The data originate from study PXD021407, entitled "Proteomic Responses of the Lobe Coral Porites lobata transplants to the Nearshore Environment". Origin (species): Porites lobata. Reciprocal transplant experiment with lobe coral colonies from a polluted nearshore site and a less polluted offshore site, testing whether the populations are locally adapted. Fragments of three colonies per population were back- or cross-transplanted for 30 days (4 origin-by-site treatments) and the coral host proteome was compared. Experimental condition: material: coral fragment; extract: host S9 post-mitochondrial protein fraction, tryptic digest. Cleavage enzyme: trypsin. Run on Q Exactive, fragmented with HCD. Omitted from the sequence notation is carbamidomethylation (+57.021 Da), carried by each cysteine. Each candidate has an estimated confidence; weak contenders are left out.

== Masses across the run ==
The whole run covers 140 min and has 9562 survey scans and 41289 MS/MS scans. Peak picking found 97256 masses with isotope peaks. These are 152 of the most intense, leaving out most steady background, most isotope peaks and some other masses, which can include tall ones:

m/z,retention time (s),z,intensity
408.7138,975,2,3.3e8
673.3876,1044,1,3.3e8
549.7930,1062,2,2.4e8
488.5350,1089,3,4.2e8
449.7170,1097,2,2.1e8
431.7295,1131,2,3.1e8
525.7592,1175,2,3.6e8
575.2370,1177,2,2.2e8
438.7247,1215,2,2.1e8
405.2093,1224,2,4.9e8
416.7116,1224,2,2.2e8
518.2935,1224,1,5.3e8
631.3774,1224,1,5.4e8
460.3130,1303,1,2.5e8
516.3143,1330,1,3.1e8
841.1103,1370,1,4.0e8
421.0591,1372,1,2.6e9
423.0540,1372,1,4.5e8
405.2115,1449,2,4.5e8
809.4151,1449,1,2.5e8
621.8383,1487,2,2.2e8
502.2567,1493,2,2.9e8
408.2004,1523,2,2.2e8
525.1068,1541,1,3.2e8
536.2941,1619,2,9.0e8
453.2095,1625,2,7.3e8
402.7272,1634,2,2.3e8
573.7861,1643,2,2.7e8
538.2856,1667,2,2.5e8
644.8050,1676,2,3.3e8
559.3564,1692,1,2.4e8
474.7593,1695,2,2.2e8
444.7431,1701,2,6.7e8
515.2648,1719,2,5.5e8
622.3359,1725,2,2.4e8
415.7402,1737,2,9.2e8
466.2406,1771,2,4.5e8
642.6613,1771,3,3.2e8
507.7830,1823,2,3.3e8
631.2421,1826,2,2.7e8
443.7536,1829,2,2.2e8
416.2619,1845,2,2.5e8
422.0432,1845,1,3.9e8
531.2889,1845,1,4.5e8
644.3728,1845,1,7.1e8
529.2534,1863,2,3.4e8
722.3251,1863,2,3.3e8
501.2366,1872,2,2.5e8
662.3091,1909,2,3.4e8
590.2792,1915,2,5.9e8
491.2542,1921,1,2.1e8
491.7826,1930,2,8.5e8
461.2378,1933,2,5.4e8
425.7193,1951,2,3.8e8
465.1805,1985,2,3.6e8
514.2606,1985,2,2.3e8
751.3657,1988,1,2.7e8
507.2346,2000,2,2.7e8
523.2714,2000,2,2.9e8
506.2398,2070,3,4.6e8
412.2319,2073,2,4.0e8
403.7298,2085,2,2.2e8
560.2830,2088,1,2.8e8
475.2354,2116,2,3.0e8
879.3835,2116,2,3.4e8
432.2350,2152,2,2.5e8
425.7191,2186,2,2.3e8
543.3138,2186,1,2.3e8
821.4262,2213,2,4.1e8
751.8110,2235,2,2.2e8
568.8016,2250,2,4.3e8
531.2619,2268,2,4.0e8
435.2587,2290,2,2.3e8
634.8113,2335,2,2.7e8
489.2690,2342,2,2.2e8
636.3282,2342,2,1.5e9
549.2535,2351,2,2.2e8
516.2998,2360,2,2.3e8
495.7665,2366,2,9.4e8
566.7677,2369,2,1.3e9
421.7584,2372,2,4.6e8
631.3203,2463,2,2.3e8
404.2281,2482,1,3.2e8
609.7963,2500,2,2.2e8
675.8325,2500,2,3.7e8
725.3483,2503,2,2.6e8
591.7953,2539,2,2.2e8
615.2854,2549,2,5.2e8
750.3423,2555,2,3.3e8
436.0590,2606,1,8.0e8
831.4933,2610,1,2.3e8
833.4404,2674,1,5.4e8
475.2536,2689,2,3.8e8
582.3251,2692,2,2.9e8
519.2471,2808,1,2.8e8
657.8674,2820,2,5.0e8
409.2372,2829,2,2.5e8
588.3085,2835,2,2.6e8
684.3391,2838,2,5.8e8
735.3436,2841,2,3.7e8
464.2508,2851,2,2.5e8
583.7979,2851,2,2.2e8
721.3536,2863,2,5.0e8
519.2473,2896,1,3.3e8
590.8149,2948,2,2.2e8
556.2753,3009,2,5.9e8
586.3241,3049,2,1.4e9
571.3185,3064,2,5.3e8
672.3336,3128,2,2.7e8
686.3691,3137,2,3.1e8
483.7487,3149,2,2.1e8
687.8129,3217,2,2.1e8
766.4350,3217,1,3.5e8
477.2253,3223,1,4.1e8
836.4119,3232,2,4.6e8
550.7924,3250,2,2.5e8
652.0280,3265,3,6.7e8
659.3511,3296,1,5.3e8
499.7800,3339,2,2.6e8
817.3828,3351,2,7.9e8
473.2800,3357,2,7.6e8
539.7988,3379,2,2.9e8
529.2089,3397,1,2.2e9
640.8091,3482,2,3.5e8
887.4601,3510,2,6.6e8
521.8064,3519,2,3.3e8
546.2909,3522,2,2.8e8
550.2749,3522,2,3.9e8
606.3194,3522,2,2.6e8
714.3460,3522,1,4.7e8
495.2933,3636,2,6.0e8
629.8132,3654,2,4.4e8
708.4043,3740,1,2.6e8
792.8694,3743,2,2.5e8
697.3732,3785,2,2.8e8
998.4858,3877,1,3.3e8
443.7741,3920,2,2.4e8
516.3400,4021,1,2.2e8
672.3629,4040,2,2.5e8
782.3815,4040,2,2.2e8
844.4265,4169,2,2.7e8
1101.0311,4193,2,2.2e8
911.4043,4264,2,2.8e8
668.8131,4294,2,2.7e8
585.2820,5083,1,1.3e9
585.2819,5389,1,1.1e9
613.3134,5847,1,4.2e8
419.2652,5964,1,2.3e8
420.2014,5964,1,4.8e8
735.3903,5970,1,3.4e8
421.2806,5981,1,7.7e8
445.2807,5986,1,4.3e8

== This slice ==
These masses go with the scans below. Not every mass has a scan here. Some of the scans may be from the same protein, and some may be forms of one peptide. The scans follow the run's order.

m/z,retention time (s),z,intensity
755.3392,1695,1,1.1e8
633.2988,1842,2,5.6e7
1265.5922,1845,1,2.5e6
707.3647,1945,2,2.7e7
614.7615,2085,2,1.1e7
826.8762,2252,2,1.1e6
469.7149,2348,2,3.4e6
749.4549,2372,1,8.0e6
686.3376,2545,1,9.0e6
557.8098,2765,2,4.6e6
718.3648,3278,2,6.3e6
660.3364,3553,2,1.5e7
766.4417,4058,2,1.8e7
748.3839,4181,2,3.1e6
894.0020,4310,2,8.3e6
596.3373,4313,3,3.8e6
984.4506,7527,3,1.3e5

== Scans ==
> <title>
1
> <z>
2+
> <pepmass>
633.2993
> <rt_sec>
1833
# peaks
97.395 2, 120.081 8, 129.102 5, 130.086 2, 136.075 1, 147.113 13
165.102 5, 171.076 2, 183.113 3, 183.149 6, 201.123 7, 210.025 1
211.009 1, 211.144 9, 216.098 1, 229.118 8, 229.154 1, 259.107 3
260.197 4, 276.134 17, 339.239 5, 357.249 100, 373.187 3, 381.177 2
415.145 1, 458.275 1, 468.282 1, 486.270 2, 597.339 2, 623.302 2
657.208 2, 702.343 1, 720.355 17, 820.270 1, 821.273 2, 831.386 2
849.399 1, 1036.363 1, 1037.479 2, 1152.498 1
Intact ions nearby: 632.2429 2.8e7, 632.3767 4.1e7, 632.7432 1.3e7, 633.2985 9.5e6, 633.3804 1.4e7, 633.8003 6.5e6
Interpretation: IDSTEPPYSEK, probability 99%
Assigned peaks: y1-H2O at 129.102 | y1-NH3 at 130.086 | imm Y at 136.075 | y1 at 147.113 | a2 at 201.123 | b2 at 229.118 | y5 at 623.302 | y6-H2O at 702.343 | y6 at 720.355 | y7-H2O at 831.386 | y7 at 849.399 | y9 at 1037.479 | y10 at 1152.498

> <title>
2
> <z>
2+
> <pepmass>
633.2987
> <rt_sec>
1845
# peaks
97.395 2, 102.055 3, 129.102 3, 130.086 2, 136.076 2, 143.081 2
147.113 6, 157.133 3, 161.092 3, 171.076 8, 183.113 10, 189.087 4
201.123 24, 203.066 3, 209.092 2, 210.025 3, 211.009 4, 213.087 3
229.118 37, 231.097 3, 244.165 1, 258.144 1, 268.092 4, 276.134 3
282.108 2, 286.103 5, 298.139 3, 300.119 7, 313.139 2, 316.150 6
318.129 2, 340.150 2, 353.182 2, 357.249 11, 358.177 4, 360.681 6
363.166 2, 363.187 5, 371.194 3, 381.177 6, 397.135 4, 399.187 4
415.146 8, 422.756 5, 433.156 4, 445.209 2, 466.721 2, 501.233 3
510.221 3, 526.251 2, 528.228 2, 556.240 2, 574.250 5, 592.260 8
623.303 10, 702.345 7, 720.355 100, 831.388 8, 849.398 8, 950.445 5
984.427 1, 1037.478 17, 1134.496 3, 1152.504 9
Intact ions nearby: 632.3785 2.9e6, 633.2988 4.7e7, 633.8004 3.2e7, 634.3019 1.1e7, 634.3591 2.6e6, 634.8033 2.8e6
Same precursor as scan 1 and at about the same time. Shared peaks include scan 1's b2, y1, y5, y6, y7, y9 and y10.
Interpretation: IDSTEPPYSEK, probability 99%
Assigned peaks: imm E at 102.055 | y1-H2O at 129.102 | y1-NH3 at 130.086 | imm Y at 136.076 | y1 at 147.113 | int ST-CO at 161.092 | int ST-H2O at 171.076 | int ST at 189.087 | a2 at 201.123 | int DS at 203.066 | int TE-H2O at 213.087 | b2 at 229.118 | int TE at 231.097 | y2-H2O at 258.144 | b3-H2O at 298.139 | int STE-H2O at 300.119 | b3 at 316.150 | int STE at 318.129 | int PPY at 358.177 | y6 2+ at 360.681 | y3 at 363.187 | b4-H2O at 399.187 | int DSTE at 433.156 | int PPYS at 445.209 | y8-H2O 2+ at 466.721 | y4 at 526.251 | b5-H2O at 528.228 | int PPYSE at 574.250 | y5 at 623.303 | y6-H2O at 702.345 | y6 at 720.355 | y7-H2O at 831.388 | y7 at 849.398 | y8 at 950.445 | y9 at 1037.478 | y10-H2O at 1134.496 | y10 at 1152.504

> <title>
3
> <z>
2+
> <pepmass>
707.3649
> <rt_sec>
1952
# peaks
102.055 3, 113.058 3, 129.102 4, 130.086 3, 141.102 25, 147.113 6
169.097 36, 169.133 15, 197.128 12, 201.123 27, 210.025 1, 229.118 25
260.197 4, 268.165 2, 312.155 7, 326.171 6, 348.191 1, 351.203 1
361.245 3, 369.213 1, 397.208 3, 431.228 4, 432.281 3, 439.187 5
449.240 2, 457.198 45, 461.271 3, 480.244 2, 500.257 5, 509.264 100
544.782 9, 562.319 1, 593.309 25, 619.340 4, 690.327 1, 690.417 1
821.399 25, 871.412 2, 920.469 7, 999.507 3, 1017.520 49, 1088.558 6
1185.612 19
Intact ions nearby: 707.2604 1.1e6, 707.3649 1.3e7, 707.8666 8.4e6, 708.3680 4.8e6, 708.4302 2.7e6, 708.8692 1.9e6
Interpretation: VEPAPVDSGTSNIK, probability 99%
Assigned peaks: imm E at 102.055 | y1-H2O at 129.102 | y1-NH3 at 130.086 | int PA-CO at 141.102 | y1 at 147.113 | int PA at 169.097 | int PV-CO at 169.133 | int PV at 197.128 | a2 at 201.123 | b2 at 229.118 | y2 at 260.197 | int APV at 268.165 | int PVD at 312.155 | b3 at 326.171 | a4 at 369.213 | b4 at 397.208 | y4 at 461.271 | int PAPVD at 480.244 | y10-H2O 2+ at 500.257 | y10 2+ at 509.264 | y11 2+ at 544.782 | y5 at 562.319 | y12 2+ at 593.309 | y6 at 619.340 | y8 at 821.399 | y9 at 920.469 | y10-H2O at 999.507 | y10 at 1017.520 | y11 at 1088.558 | y12 at 1185.612

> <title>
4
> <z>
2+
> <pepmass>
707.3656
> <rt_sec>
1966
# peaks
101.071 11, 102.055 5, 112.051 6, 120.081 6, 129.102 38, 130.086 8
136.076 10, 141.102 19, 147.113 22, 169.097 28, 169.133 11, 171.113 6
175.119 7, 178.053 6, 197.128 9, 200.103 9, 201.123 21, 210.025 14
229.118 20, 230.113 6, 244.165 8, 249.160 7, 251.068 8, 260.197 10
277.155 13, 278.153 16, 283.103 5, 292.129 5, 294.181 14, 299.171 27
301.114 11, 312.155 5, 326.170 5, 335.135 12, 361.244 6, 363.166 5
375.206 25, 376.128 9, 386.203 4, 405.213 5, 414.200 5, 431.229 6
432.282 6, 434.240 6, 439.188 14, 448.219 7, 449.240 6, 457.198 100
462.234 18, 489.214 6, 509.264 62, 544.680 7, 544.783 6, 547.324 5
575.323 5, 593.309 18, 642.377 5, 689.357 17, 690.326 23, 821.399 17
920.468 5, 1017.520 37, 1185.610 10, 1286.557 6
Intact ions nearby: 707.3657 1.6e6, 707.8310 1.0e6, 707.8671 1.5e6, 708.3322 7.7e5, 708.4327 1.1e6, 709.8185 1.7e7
Same precursor as scan 3 and at about the same time. The peaks in common include that scan's y2, y8, y9, y10, y10 2+, y11 2+, y12 and y12 2+.
Interpretation: VEPAPVDSGTSNIK, probability 99%
Assigned peaks: imm E at 102.055 | y1-H2O at 129.102 | y1-NH3 at 130.086 | y1 at 147.113 | a2 at 201.123 | b2 at 229.118 | y2 at 260.197 | int PVD at 312.155 | b3 at 326.170 | y10 2+ at 509.264 | y11 2+ at 544.783 | b6-H2O at 575.323 | y12 2+ at 593.309 | y8 at 821.399 | y9 at 920.468 | y10 at 1017.520 | y12 at 1185.610

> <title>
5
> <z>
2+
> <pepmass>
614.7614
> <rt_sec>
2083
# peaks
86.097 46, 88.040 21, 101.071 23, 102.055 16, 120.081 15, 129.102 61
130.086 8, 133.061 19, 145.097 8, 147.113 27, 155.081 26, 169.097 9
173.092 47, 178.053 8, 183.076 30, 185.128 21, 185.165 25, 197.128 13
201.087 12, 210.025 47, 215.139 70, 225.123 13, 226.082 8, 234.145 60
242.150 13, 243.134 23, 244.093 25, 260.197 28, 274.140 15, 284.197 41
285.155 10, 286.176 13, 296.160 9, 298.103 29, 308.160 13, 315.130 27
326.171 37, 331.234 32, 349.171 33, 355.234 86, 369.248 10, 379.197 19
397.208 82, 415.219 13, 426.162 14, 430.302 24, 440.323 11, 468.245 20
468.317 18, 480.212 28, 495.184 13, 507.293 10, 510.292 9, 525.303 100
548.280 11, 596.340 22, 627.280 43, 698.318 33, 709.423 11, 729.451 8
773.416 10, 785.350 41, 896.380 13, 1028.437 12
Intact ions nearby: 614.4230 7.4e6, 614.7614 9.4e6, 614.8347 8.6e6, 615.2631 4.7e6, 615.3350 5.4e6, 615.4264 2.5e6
Interpretation: EADQSAFMDSK, probability 99%
Assigned peaks: imm D at 88.040 | imm Q at 101.071 | a1 at 102.055 | imm F at 120.081 | y1-H2O at 129.102 | y1-NH3 at 130.086 | y1 at 147.113 | a2 at 173.092 | b2-H2O at 183.076 | b2 at 201.087 | y2 at 234.145 | b3-H2O at 298.103 | int ADQ at 315.130 | y3 at 349.171 | b4-H2O at 426.162 | y4 at 480.212 | y5 at 627.280 | y6 at 698.318 | y7 at 785.350 | y8-NH3 at 896.380 | y9 at 1028.437

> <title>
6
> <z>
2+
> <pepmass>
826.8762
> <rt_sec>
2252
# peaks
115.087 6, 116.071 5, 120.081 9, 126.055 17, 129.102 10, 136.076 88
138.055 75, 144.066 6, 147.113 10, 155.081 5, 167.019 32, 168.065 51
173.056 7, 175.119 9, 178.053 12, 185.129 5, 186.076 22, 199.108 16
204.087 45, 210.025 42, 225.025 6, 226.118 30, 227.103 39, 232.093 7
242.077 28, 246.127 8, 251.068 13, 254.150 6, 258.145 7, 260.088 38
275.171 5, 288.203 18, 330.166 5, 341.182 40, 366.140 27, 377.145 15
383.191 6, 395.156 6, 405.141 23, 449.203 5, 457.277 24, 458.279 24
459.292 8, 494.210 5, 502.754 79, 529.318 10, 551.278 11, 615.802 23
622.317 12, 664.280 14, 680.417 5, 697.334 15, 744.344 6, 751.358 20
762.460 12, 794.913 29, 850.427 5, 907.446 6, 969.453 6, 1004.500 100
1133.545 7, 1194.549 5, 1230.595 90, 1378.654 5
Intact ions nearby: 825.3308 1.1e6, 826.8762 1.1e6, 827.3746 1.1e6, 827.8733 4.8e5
Interpretation: N(+0.98)GSYPEPGVEASTSTR, probability 98%
Assigned peaks: imm Y at 136.076 | int PG at 155.081 | b2 at 173.056 | y1 at 175.119 | int PE-CO at 199.108 | int PE at 227.103 | a3 at 232.093 | b3-H2O at 242.077 | int PGV at 254.150 | b3 at 260.088 | int EPGV at 383.191 | b4-H2O at 405.141 | y10 2+ at 502.754 | y5 at 551.278 | y12 2+ at 615.802 | y6 at 622.317 | y13 2+ at 697.334 | y7 at 751.358 | y8 at 850.427 | y9 at 907.446 | y10 at 1004.500 | y11 at 1133.545 | y12 at 1230.595

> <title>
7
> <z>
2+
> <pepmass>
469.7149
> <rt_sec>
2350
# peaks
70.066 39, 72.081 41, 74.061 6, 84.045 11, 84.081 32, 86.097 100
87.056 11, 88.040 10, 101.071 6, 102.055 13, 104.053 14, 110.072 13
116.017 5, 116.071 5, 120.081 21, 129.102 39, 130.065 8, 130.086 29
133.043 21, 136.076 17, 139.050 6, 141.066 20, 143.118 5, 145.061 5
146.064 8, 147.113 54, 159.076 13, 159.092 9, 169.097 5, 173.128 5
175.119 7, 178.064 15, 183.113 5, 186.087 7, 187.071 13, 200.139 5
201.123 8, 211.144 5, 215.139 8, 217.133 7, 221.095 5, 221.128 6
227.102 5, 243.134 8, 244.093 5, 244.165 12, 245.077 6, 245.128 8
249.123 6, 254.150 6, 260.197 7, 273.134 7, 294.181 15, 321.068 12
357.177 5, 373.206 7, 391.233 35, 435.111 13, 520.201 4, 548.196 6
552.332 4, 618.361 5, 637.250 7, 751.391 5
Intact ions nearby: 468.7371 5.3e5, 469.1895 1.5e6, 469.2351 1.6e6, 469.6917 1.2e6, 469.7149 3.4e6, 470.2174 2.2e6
Interpretation: CCNIPFK, probability 98%
Assigned peaks: imm P at 70.066 | imm K-NH3 at 84.081 | imm L/I at 86.097 | imm N at 87.056 | imm F at 120.081 | y1-H2O at 129.102 | y1-NH3 at 130.086 | a1 at 133.043 | y1 at 147.113 | int IP at 211.144 | int PF-CO at 217.133 | int PF at 245.128 | y2 at 294.181 | b2 at 321.068 | y3 at 391.233 | b3 at 435.111 | a4 at 520.201 | b4 at 548.196 | y5 at 618.361

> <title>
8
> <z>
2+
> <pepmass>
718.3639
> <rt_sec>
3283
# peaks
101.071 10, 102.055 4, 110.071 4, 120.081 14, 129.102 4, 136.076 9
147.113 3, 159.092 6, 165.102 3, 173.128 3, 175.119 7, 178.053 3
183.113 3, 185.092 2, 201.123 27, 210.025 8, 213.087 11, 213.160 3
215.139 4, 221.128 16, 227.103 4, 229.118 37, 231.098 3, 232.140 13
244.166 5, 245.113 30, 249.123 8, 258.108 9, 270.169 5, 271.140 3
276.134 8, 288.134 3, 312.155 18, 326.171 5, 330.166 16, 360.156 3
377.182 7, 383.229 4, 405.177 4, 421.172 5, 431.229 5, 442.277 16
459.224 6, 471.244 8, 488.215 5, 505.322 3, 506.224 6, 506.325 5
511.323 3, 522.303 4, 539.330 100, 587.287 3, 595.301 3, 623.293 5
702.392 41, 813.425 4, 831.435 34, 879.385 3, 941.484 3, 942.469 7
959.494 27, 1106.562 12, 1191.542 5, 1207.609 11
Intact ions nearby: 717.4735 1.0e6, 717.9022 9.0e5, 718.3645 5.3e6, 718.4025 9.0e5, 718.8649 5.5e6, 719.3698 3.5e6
Interpretation: VETFQEYPPLGR, probability 99%
Assigned peaks: imm Q at 101.071 | imm E at 102.055 | imm F at 120.081 | imm Y at 136.076 | y1 at 175.119 | a2 at 201.123 | int ET-H2O at 213.087 | int TF-CO at 221.128 | b2 at 229.118 | int ET at 231.098 | y2 at 232.140 | int TF at 249.123 | int QE at 258.108 | int FQ at 276.134 | b3-H2O at 312.155 | b3 at 330.166 | int TFQ at 377.182 | int FQE at 405.177 | int QEY at 421.172 | y4 at 442.277 | b4-H2O at 459.224 | y8-H2O 2+ at 471.244 | int ETFQ at 506.224 | y5-NH3 at 522.303 | y5 at 539.330 | b5-H2O at 587.287 | y10-H2O 2+ at 595.301 | y6 at 702.392 | y7-H2O at 813.425 | y7 at 831.435 | b7-H2O at 879.385 | y8-H2O at 941.484 | y8-NH3 at 942.469 | y8 at 959.494 | y9 at 1106.562 | y10 at 1207.609

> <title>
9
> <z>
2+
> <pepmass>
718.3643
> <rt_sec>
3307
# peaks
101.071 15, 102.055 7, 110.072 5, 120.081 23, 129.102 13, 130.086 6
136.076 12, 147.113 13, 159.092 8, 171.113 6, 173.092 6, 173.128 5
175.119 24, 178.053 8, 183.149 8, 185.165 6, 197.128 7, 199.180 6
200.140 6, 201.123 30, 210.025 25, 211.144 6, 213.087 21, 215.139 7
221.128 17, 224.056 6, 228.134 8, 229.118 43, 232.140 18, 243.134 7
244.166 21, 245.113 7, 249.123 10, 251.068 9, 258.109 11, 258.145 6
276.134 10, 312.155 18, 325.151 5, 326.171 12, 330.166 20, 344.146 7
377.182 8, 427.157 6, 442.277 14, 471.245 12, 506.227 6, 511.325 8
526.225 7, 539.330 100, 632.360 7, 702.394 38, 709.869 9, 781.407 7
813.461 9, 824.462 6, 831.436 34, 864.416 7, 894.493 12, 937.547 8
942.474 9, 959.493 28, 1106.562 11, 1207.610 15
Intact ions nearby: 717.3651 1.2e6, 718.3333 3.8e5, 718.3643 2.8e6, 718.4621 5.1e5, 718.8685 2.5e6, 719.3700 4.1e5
Same precursor as scan 8 and at about the same time. Shared peaks include scan 8's y2, y4, y5, y6, y7, y8, y9 and y10.
Interpretation: VETFQEYPPLGR, probability 99%
Assigned peaks: imm Q at 101.071 | imm E at 102.055 | imm F at 120.081 | imm Y at 136.076 | int LG at 171.113 | y1 at 175.119 | int PL-CO at 183.149 | a2 at 201.123 | int PL at 211.144 | int TF-CO at 221.128 | b2 at 229.118 | y2 at 232.140 | int TF at 249.123 | int QE at 258.109 | int FQ at 276.134 | b3-H2O at 312.155 | b3 at 330.166 | int TFQ at 377.182 | y4 at 442.277 | y8-H2O 2+ at 471.245 | int ETFQ at 506.227 | y5 at 539.330 | y6 at 702.394 | y7 at 831.436 | y8-NH3 at 942.474 | y8 at 959.493 | y9 at 1106.562 | y10 at 1207.610

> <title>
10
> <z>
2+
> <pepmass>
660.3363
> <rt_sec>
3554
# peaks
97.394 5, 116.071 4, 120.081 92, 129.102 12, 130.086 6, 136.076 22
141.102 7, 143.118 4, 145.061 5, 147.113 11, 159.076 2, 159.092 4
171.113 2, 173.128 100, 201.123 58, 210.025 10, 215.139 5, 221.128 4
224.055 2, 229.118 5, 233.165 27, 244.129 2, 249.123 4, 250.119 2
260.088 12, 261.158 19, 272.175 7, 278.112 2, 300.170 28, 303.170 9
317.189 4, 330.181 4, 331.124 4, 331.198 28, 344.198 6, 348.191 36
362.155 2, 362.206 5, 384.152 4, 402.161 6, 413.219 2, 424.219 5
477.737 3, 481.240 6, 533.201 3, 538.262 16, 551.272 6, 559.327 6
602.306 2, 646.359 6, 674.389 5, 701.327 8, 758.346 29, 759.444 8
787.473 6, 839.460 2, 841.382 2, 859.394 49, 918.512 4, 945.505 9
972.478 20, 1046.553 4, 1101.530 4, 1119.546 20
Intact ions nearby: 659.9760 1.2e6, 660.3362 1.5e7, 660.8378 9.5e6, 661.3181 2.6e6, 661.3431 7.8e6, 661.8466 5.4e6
Interpretation: SGDAAMIVMIPSK, probability 90%
Assigned peaks: y1-H2O at 129.102 | y1-NH3 at 130.086 | b2 at 145.061 | y1 at 147.113 | b3 at 260.088 | b4 at 331.124 | y3 at 331.198 | b5-H2O at 384.152 | b5 at 402.161 | b6 at 533.201 | y6 at 674.389 | y7 at 787.473 | y8 at 918.512

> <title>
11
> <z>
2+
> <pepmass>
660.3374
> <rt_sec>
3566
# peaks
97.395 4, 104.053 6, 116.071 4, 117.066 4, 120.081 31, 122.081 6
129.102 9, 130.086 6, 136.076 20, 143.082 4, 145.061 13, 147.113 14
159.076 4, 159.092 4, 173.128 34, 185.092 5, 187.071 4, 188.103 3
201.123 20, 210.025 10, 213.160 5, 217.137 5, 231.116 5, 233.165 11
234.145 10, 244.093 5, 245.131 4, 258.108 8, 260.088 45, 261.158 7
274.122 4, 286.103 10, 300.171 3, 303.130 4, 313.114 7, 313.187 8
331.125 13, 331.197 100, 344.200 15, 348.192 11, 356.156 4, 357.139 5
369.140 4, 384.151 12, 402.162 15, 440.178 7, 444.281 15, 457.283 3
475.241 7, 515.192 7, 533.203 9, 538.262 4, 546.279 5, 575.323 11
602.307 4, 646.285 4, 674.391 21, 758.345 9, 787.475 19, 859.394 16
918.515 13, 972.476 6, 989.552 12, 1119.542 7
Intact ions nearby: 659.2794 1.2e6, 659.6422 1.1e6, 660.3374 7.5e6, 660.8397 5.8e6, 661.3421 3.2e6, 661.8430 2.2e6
Same precursor as scan 10 and at about the same time. Recurring here: that scan's b4, b5, b6, y1, y3, y6, y7 and y8.
Interpretation: SGDAAMIVMIPSK, probability 99%
Assigned peaks: imm M at 104.053 | a2 at 117.066 | y1-H2O at 129.102 | y1-NH3 at 130.086 | int AA at 143.082 | b2 at 145.061 | y1 at 147.113 | int DA-CO at 159.076 | int PS at 185.092 | int DA at 187.071 | int IV at 213.160 | int MI-CO at 217.137 | int VM at 231.116 | y2 at 234.145 | int GDA at 244.093 | int MI at 245.131 | int DAA at 258.108 | b3 at 260.088 | int AAM at 274.122 | a4 at 303.130 | b4-H2O at 313.114 | y3-H2O at 313.187 | b4 at 331.125 | y3 at 331.197 | int MIV at 344.200 | b5-H2O at 384.151 | b5 at 402.162 | y4 at 444.281 | int IVMI at 457.283 | int MIVM at 475.241 | b6-H2O at 515.192 | b6 at 533.203 | y5 at 575.323 | b7 at 646.285 | y6 at 674.391 | y7 at 787.475 | y8 at 918.515 | y9 at 989.552

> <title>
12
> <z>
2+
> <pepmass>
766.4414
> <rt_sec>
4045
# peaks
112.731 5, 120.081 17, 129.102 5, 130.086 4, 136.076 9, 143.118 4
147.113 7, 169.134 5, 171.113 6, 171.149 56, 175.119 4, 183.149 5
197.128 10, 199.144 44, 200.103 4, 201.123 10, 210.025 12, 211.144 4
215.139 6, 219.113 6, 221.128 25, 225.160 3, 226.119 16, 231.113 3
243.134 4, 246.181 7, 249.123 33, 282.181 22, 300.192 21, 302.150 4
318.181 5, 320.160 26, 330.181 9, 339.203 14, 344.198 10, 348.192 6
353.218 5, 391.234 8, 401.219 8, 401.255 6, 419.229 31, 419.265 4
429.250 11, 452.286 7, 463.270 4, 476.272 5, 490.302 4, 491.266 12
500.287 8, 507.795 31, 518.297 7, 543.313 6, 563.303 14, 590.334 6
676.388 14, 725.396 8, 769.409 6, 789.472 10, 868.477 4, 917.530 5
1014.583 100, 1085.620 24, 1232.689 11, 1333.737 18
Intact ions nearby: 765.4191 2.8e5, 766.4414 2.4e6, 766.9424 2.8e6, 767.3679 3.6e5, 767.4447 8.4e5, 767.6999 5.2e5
Interpretation: VVTFAPQILSTEVK, probability 99%
Assigned peaks: imm F at 120.081 | y1-H2O at 129.102 | y1-NH3 at 130.086 | y1 at 147.113 | a2 at 171.149 | b2 at 199.144 | int VT at 201.123 | int FA at 219.113 | int TF-CO at 221.128 | int PQ at 226.119 | int TF-H2O at 231.113 | y2 at 246.181 | int TF at 249.123 | b3-H2O at 282.181 | b3 at 300.192 | int TFA-H2O at 302.150 | int TFA at 320.160 | int VTF-H2O at 330.181 | int PQI at 339.203 | int VTF at 348.192 | int VTFA at 419.229 | b4-H2O at 429.250 | int PQIL at 452.286 | y4 at 476.272 | a5 at 490.302 | b5-H2O at 500.287 | y9 2+ at 507.795 | b5 at 518.297 | y10 2+ at 543.313 | y5 at 563.303 | y6 at 676.388 | b7-H2O at 725.396 | y7 at 789.472 | y8 at 917.530 | y9 at 1014.583 | y10 at 1085.620 | y11 at 1232.689 | y12 at 1333.737

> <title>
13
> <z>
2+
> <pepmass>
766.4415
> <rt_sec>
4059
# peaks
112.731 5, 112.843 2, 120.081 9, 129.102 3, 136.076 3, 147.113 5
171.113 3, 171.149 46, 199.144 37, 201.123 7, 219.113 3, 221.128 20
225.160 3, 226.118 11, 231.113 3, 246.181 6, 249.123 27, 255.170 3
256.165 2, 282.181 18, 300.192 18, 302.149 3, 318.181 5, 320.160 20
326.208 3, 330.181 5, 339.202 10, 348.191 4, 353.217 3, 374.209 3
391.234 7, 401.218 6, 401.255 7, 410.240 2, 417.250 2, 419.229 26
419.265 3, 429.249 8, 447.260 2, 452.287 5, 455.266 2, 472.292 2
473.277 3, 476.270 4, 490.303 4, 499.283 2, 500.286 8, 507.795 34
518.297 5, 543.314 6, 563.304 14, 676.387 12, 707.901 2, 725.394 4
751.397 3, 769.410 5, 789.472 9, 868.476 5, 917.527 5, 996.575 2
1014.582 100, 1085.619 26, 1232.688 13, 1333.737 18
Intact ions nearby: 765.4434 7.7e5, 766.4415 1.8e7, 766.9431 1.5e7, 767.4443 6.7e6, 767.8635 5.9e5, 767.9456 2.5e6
Same precursor as scan 12 and at about the same time. Shared peaks include scan 12's y7, y8, y9, y9 2+, y10, y10 2+, y11 and y12.
Interpretation: VVTFAPQILSTEVK, probability 99%
Assigned peaks: imm F at 120.081 | y1-H2O at 129.102 | y1 at 147.113 | a2 at 171.149 | b2 at 199.144 | int VT at 201.123 | int FA at 219.113 | int TF-CO at 221.128 | int PQ at 226.118 | int TF-H2O at 231.113 | y2 at 246.181 | int TF at 249.123 | b3-H2O at 282.181 | b3 at 300.192 | int TFA-H2O at 302.149 | int TFA at 320.160 | int VTF-H2O at 330.181 | int PQI at 339.202 | int VTF at 348.191 | int APQI at 410.240 | int VTFA at 419.229 | a4 at 419.265 | b4-H2O at 429.249 | b4 at 447.260 | int PQIL at 452.287 | y4 at 476.270 | a5 at 490.303 | y9-NH3 2+ at 499.283 | b5-H2O at 500.286 | y9 2+ at 507.795 | b5 at 518.297 | y10 2+ at 543.314 | y5 at 563.304 | y6 at 676.387 | y13-H2O 2+ at 707.901 | b7-H2O at 725.394 | y7 at 789.472 | y8 at 917.527 | y9-H2O at 996.575 | y9 at 1014.582 | y10 at 1085.619 | y11 at 1232.688 | y12 at 1333.737

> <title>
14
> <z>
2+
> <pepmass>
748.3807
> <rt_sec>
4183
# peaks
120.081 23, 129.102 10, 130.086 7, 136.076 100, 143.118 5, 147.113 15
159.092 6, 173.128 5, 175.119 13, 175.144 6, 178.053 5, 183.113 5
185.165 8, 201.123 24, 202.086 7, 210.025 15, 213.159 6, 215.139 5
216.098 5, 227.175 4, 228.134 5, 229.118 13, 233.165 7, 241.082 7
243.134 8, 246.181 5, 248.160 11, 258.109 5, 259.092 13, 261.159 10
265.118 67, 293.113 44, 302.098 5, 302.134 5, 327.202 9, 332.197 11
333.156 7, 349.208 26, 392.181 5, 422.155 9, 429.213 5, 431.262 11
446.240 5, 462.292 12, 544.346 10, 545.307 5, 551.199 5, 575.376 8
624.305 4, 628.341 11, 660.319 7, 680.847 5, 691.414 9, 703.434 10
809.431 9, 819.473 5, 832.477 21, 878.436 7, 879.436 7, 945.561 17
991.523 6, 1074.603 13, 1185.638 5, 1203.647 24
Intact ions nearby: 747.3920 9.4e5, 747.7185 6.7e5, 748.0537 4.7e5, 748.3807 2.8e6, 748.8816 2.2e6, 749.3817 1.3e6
Interpretation: YEEELEQLLTTK, probability 99%
Assigned peaks: y1-H2O at 129.102 | y1-NH3 at 130.086 | imm Y at 136.076 | y1 at 147.113 | int LT at 215.139 | int LL at 227.175 | int EE-H2O at 241.082 | int EL at 243.134 | y2 at 248.160 | int EQ at 258.109 | int EE at 259.092 | a2 at 265.118 | b2 at 293.113 | y3 at 349.208 | b3 at 422.155 | y4 at 462.292 | b4 at 551.199 | y5 at 575.376 | y6 at 703.434 | y7 at 832.477 | y8 at 945.561 | y9 at 1074.603 | y10-H2O at 1185.638 | y10 at 1203.647

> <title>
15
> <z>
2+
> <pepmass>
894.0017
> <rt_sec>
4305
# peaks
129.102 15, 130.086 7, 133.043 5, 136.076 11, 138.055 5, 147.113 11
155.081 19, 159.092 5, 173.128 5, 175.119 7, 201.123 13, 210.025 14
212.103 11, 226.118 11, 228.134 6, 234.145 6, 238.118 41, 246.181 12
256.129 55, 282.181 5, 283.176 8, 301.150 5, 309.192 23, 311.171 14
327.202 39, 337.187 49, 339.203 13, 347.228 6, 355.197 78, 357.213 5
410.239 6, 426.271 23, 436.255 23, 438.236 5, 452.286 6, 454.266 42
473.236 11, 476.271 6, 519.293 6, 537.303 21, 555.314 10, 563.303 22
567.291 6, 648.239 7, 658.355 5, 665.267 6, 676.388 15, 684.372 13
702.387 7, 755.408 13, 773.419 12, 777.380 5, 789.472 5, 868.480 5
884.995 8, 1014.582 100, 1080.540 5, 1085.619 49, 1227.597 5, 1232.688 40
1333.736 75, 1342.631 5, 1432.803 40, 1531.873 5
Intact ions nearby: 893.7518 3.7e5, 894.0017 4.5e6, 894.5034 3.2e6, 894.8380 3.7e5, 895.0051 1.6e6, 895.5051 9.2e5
Compared with scan 13, this peptide measures about 255.12 Da heavier. Recurring here: scan 13's y4, y5, y6, y7, y9, y10, y11 and y12. Moved by the same mass: scan 13's b2 to 454.266 (b5 here), b3 to 555.314 (b6 here), b4 to 702.387 (b7 here), b5 to 773.419 (b8 here).
Interpretation: PGTVVTFAPQILSTEVK, probability 99%
Assigned peaks: y1-H2O at 129.102 | y1-NH3 at 130.086 | y1 at 147.113 | b2 at 155.081 | int TV-CO at 173.128 | int TV at 201.123 | int PQ at 226.118 | a3 at 228.134 | b3-H2O at 238.118 | y2 at 246.181 | b3 at 256.129 | a4 at 327.202 | b4-H2O at 337.187 | int PQI at 339.203 | b4 at 355.197 | y3-H2O at 357.213 | int APQI at 410.239 | a5 at 426.271 | b5-H2O at 436.255 | int PQIL at 452.286 | b5 at 454.266 | y4 at 476.271 | b6-H2O at 537.303 | b6 at 555.314 | y5 at 563.303 | y6 at 676.388 | b7-H2O at 684.372 | b7 at 702.387 | b8-H2O at 755.408 | b8 at 773.419 | y7 at 789.472 | prec-H2O 2+ at 884.995 | y9 at 1014.582 | y10 at 1085.619 | y11 at 1232.688 | y12 at 1333.736 | y13 at 1432.803 | y14 at 1531.873

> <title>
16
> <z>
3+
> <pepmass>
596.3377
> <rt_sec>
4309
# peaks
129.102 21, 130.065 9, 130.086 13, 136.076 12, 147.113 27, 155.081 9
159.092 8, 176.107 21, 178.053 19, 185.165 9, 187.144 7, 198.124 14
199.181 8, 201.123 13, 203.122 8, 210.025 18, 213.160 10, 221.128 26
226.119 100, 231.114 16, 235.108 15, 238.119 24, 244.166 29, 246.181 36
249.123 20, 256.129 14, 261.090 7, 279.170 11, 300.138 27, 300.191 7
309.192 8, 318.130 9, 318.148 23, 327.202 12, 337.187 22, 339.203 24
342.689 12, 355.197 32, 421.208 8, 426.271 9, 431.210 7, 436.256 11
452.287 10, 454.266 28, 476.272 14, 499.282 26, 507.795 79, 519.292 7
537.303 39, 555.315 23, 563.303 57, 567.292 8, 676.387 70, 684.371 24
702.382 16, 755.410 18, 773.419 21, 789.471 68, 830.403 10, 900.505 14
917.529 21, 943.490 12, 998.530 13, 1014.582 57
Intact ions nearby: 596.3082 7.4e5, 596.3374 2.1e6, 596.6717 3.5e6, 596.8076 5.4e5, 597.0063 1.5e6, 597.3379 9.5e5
The same neutral mass as scan 15, at another charge and at about the same time. Recurring here: scan 15's b8, y1, y2, y4, y5, y6, y7 and y9.
Interpretation: PGTVVTFAPQILSTEVK, probability 99%
Assigned peaks: y1-H2O at 129.102 | y1-NH3 at 130.086 | y1 at 147.113 | b2 at 155.081 | int PQ-CO at 198.124 | int TV at 201.123 | int TF-CO at 221.128 | int PQ at 226.119 | int TF-H2O at 231.114 | b3-H2O at 238.119 | y2 at 246.181 | int TF at 249.123 | b3 at 256.129 | int TVV at 300.191 | int STE at 318.130 | a4 at 327.202 | b4-H2O at 337.187 | int PQI at 339.203 | b4 at 355.197 | a5 at 426.271 | int LSTE at 431.210 | b5-H2O at 436.256 | int PQIL at 452.287 | b5 at 454.266 | y4 at 476.272 | y9-NH3 2+ at 499.282 | y9 2+ at 507.795 | b6-H2O at 537.303 | b6 at 555.315 | y5 at 563.303 | y6 at 676.387 | b7-H2O at 684.371 | b7 at 702.382 | b8-H2O at 755.410 | b8 at 773.419 | y7 at 789.471 | y8-NH3 at 900.505 | y8 at 917.529 | b10 at 998.530 | y9 at 1014.582

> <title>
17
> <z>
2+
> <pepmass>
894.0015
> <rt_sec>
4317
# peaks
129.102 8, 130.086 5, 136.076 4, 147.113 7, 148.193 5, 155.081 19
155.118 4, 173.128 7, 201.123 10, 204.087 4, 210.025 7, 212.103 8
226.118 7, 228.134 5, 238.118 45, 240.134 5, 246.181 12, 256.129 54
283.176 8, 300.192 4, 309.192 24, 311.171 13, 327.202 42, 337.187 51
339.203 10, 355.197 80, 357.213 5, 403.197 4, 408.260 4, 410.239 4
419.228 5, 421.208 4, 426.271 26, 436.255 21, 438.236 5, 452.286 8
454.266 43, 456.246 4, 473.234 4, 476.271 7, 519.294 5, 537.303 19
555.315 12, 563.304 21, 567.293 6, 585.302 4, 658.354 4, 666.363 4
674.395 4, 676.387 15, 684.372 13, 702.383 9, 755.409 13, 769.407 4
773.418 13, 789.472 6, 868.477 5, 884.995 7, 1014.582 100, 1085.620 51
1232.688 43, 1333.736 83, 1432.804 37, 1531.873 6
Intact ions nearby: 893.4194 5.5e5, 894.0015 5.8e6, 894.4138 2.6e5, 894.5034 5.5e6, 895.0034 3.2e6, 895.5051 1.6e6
Same precursor as scan 15 and at about the same time. Shared peaks include that scan's y6, y7, y9, y10, y11, y12, y13 and y14.
Interpretation: PGTVVTFAPQILSTEVK, probability 99%
Assigned peaks: y1-H2O at 129.102 | y1-NH3 at 130.086 | y1 at 147.113 | b2 at 155.081 | int TV-CO at 173.128 | int TV at 201.123 | int PQ at 226.118 | a3 at 228.134 | b3-H2O at 238.118 | y2 at 246.181 | b3 at 256.129 | int TVV at 300.192 | a4 at 327.202 | b4-H2O at 337.187 | int PQI at 339.203 | b4 at 355.197 | y3-H2O at 357.213 | int APQI at 410.239 | int VTFA at 419.228 | a5 at 426.271 | b5-H2O at 436.255 | int PQIL at 452.286 | b5 at 454.266 | y4 at 476.271 | b6-H2O at 537.303 | b6 at 555.315 | y5 at 563.304 | y6 at 676.387 | b7-H2O at 684.372 | b7 at 702.383 | b8-H2O at 755.409 | b8 at 773.418 | y7 at 789.472 | prec-H2O 2+ at 884.995 | y9 at 1014.582 | y10 at 1085.620 | y11 at 1232.688 | y12 at 1333.736 | y13 at 1432.804 | y14 at 1531.873

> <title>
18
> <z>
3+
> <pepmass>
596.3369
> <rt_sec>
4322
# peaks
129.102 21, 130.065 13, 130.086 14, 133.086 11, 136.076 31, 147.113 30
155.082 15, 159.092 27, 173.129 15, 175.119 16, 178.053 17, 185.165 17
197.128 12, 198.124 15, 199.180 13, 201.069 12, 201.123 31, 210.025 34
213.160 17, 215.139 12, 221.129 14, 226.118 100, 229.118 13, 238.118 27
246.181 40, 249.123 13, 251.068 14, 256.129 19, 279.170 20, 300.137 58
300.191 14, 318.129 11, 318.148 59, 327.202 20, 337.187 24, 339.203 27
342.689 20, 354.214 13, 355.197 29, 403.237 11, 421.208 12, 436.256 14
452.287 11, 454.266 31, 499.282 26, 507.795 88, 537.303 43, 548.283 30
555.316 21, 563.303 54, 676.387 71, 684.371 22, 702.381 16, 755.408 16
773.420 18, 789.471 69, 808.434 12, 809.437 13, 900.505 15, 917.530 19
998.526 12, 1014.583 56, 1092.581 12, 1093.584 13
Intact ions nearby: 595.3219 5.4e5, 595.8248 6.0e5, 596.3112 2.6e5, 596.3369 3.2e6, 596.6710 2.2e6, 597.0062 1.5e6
The same neutral mass as scan 15, in a different charge state and at about the same time. Shared peaks include scan 15's b7, b8, y1, y2, y5, y6, y7 and y9.
Interpretation: PGTVVTFAPQILSTEVK, probability 99%
Assigned peaks: y1-H2O at 129.102 | y1-NH3 at 130.086 | y1 at 147.113 | b2 at 155.082 | int TV-CO at 173.129 | int PQ-CO at 198.124 | int TV at 201.123 | int TF-CO at 221.129 | int PQ at 226.118 | int EV at 229.118 | b3-H2O at 238.118 | y2 at 246.181 | int TF at 249.123 | b3 at 256.129 | int TVV at 300.191 | int STE at 318.129 | a4 at 327.202 | b4-H2O at 337.187 | int PQI at 339.203 | b4 at 355.197 | b5-H2O at 436.256 | int PQIL at 452.287 | b5 at 454.266 | y9-NH3 2+ at 499.282 | y9 2+ at 507.795 | b6-H2O at 537.303 | b6 at 555.316 | y5 at 563.303 | y6 at 676.387 | b7-H2O at 684.371 | b7 at 702.381 | b8-H2O at 755.408 | b8 at 773.420 | y7 at 789.471 | y8-NH3 at 900.505 | y8 at 917.530 | b10 at 998.526 | y9 at 1014.583

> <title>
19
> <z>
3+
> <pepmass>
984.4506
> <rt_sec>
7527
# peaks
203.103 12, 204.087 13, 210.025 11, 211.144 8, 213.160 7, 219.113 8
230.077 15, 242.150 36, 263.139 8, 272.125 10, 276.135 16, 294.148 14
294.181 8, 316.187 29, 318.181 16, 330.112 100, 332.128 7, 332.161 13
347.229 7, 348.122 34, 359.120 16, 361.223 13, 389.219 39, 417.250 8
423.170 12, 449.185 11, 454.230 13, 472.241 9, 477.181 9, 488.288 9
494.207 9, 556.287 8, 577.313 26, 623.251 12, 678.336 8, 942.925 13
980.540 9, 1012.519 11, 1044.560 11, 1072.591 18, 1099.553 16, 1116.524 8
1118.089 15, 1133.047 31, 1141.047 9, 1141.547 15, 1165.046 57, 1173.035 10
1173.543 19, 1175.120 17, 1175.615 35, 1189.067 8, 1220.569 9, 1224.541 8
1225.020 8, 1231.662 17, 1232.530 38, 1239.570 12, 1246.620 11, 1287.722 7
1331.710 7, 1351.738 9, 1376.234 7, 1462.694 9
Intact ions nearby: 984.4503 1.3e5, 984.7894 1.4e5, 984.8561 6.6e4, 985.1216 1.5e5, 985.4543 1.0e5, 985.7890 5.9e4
Interpretation: AVAFVPISGWHGDNM(+15.99)M(+15.99)EPSANMPWFK, probability 10%; or AVAFVPISGWHGDNMM(+15.99)EPSANM(+15.99)PWFK, probability 10%; or AVAFVPISGWHGDNM(+15.99)MEPSANM(+15.99)PWFK, probability 5%; or another sequence or form, probability 75%
Assigned peaks for the first candidate: b3 at 242.150 | y2 at 294.181 | a4 at 361.223 | b4 at 389.219 | b5 at 488.288 | y4 at 577.313 | y21 2+ at 1232.530

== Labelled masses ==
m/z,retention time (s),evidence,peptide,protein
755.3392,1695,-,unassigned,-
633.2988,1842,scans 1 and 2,IDSTEPPYSEK,Elongation factor 1-alpha (A0ABN8Q5G7)
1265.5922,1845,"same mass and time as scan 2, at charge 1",IDSTEPPYSEK,Elongation factor 1-alpha (A0ABN8Q5G7)
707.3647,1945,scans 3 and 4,VEPAPVDSGTSNIK,MSP domain-containing protein (A0ABN8PDK5)
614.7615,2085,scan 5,EADQSAFMDSK,MSP domain-containing protein (A0ABN8PDK5)
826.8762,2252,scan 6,N(+0.98)GSYPEPGVEASTSTR,MSP domain-containing protein (A0ABN8PDK5)
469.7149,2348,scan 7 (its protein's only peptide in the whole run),CCNIPFK,Fibronectin type-II domain-containing protein (A0ABN8MN97) (rests on one peptide)
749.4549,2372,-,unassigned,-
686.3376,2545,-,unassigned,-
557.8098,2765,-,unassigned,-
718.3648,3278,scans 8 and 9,VETFQEYPPLGR,Elongation factor 1-alpha (A0ABN8Q5G7)
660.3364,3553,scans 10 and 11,SGDAAMIVMIPSK,Elongation factor 1-alpha (A0ABN8Q5G7)
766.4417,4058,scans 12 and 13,VVTFAPQILSTEVK,Elongation factor 1-alpha (A0ABN8Q5G7)
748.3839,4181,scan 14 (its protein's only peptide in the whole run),YEEELEQLLTTK,Saposin B-type domain-containing protein (A0ABN8R3M3) (rests on one peptide)
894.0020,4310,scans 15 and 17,PGTVVTFAPQILSTEVK,Elongation factor 1-alpha (A0ABN8Q5G7)
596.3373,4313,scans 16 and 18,PGTVVTFAPQILSTEVK,Elongation factor 1-alpha (A0ABN8Q5G7)
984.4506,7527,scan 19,AVAFVPISGWHGDNM(+15.99)M(+15.99)EPSANMPWFK (only a guess),"Elongation factor 1-alpha (A0ABN8Q5G7), if the peptide is right"

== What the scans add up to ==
- Scans 1, 2, 8, 9, 10, 11, 12, 13, 15, 16, 17 and 18: 5 peptides of Elongation factor 1-alpha (PLOB_00001276, A0ABN8Q5G7). These scans cover residues 155-165, 274-290, 396-408 and 412-423 of its 461 residues. Scan 19 may belong here too.
- Scans 3, 4, 5 and 6: 3 peptides of MSP domain-containing protein (PLOB_00040471, A0ABN8PDK5). These scans cover residues 108-118, 159-172 and 180-195 of its 285 residues.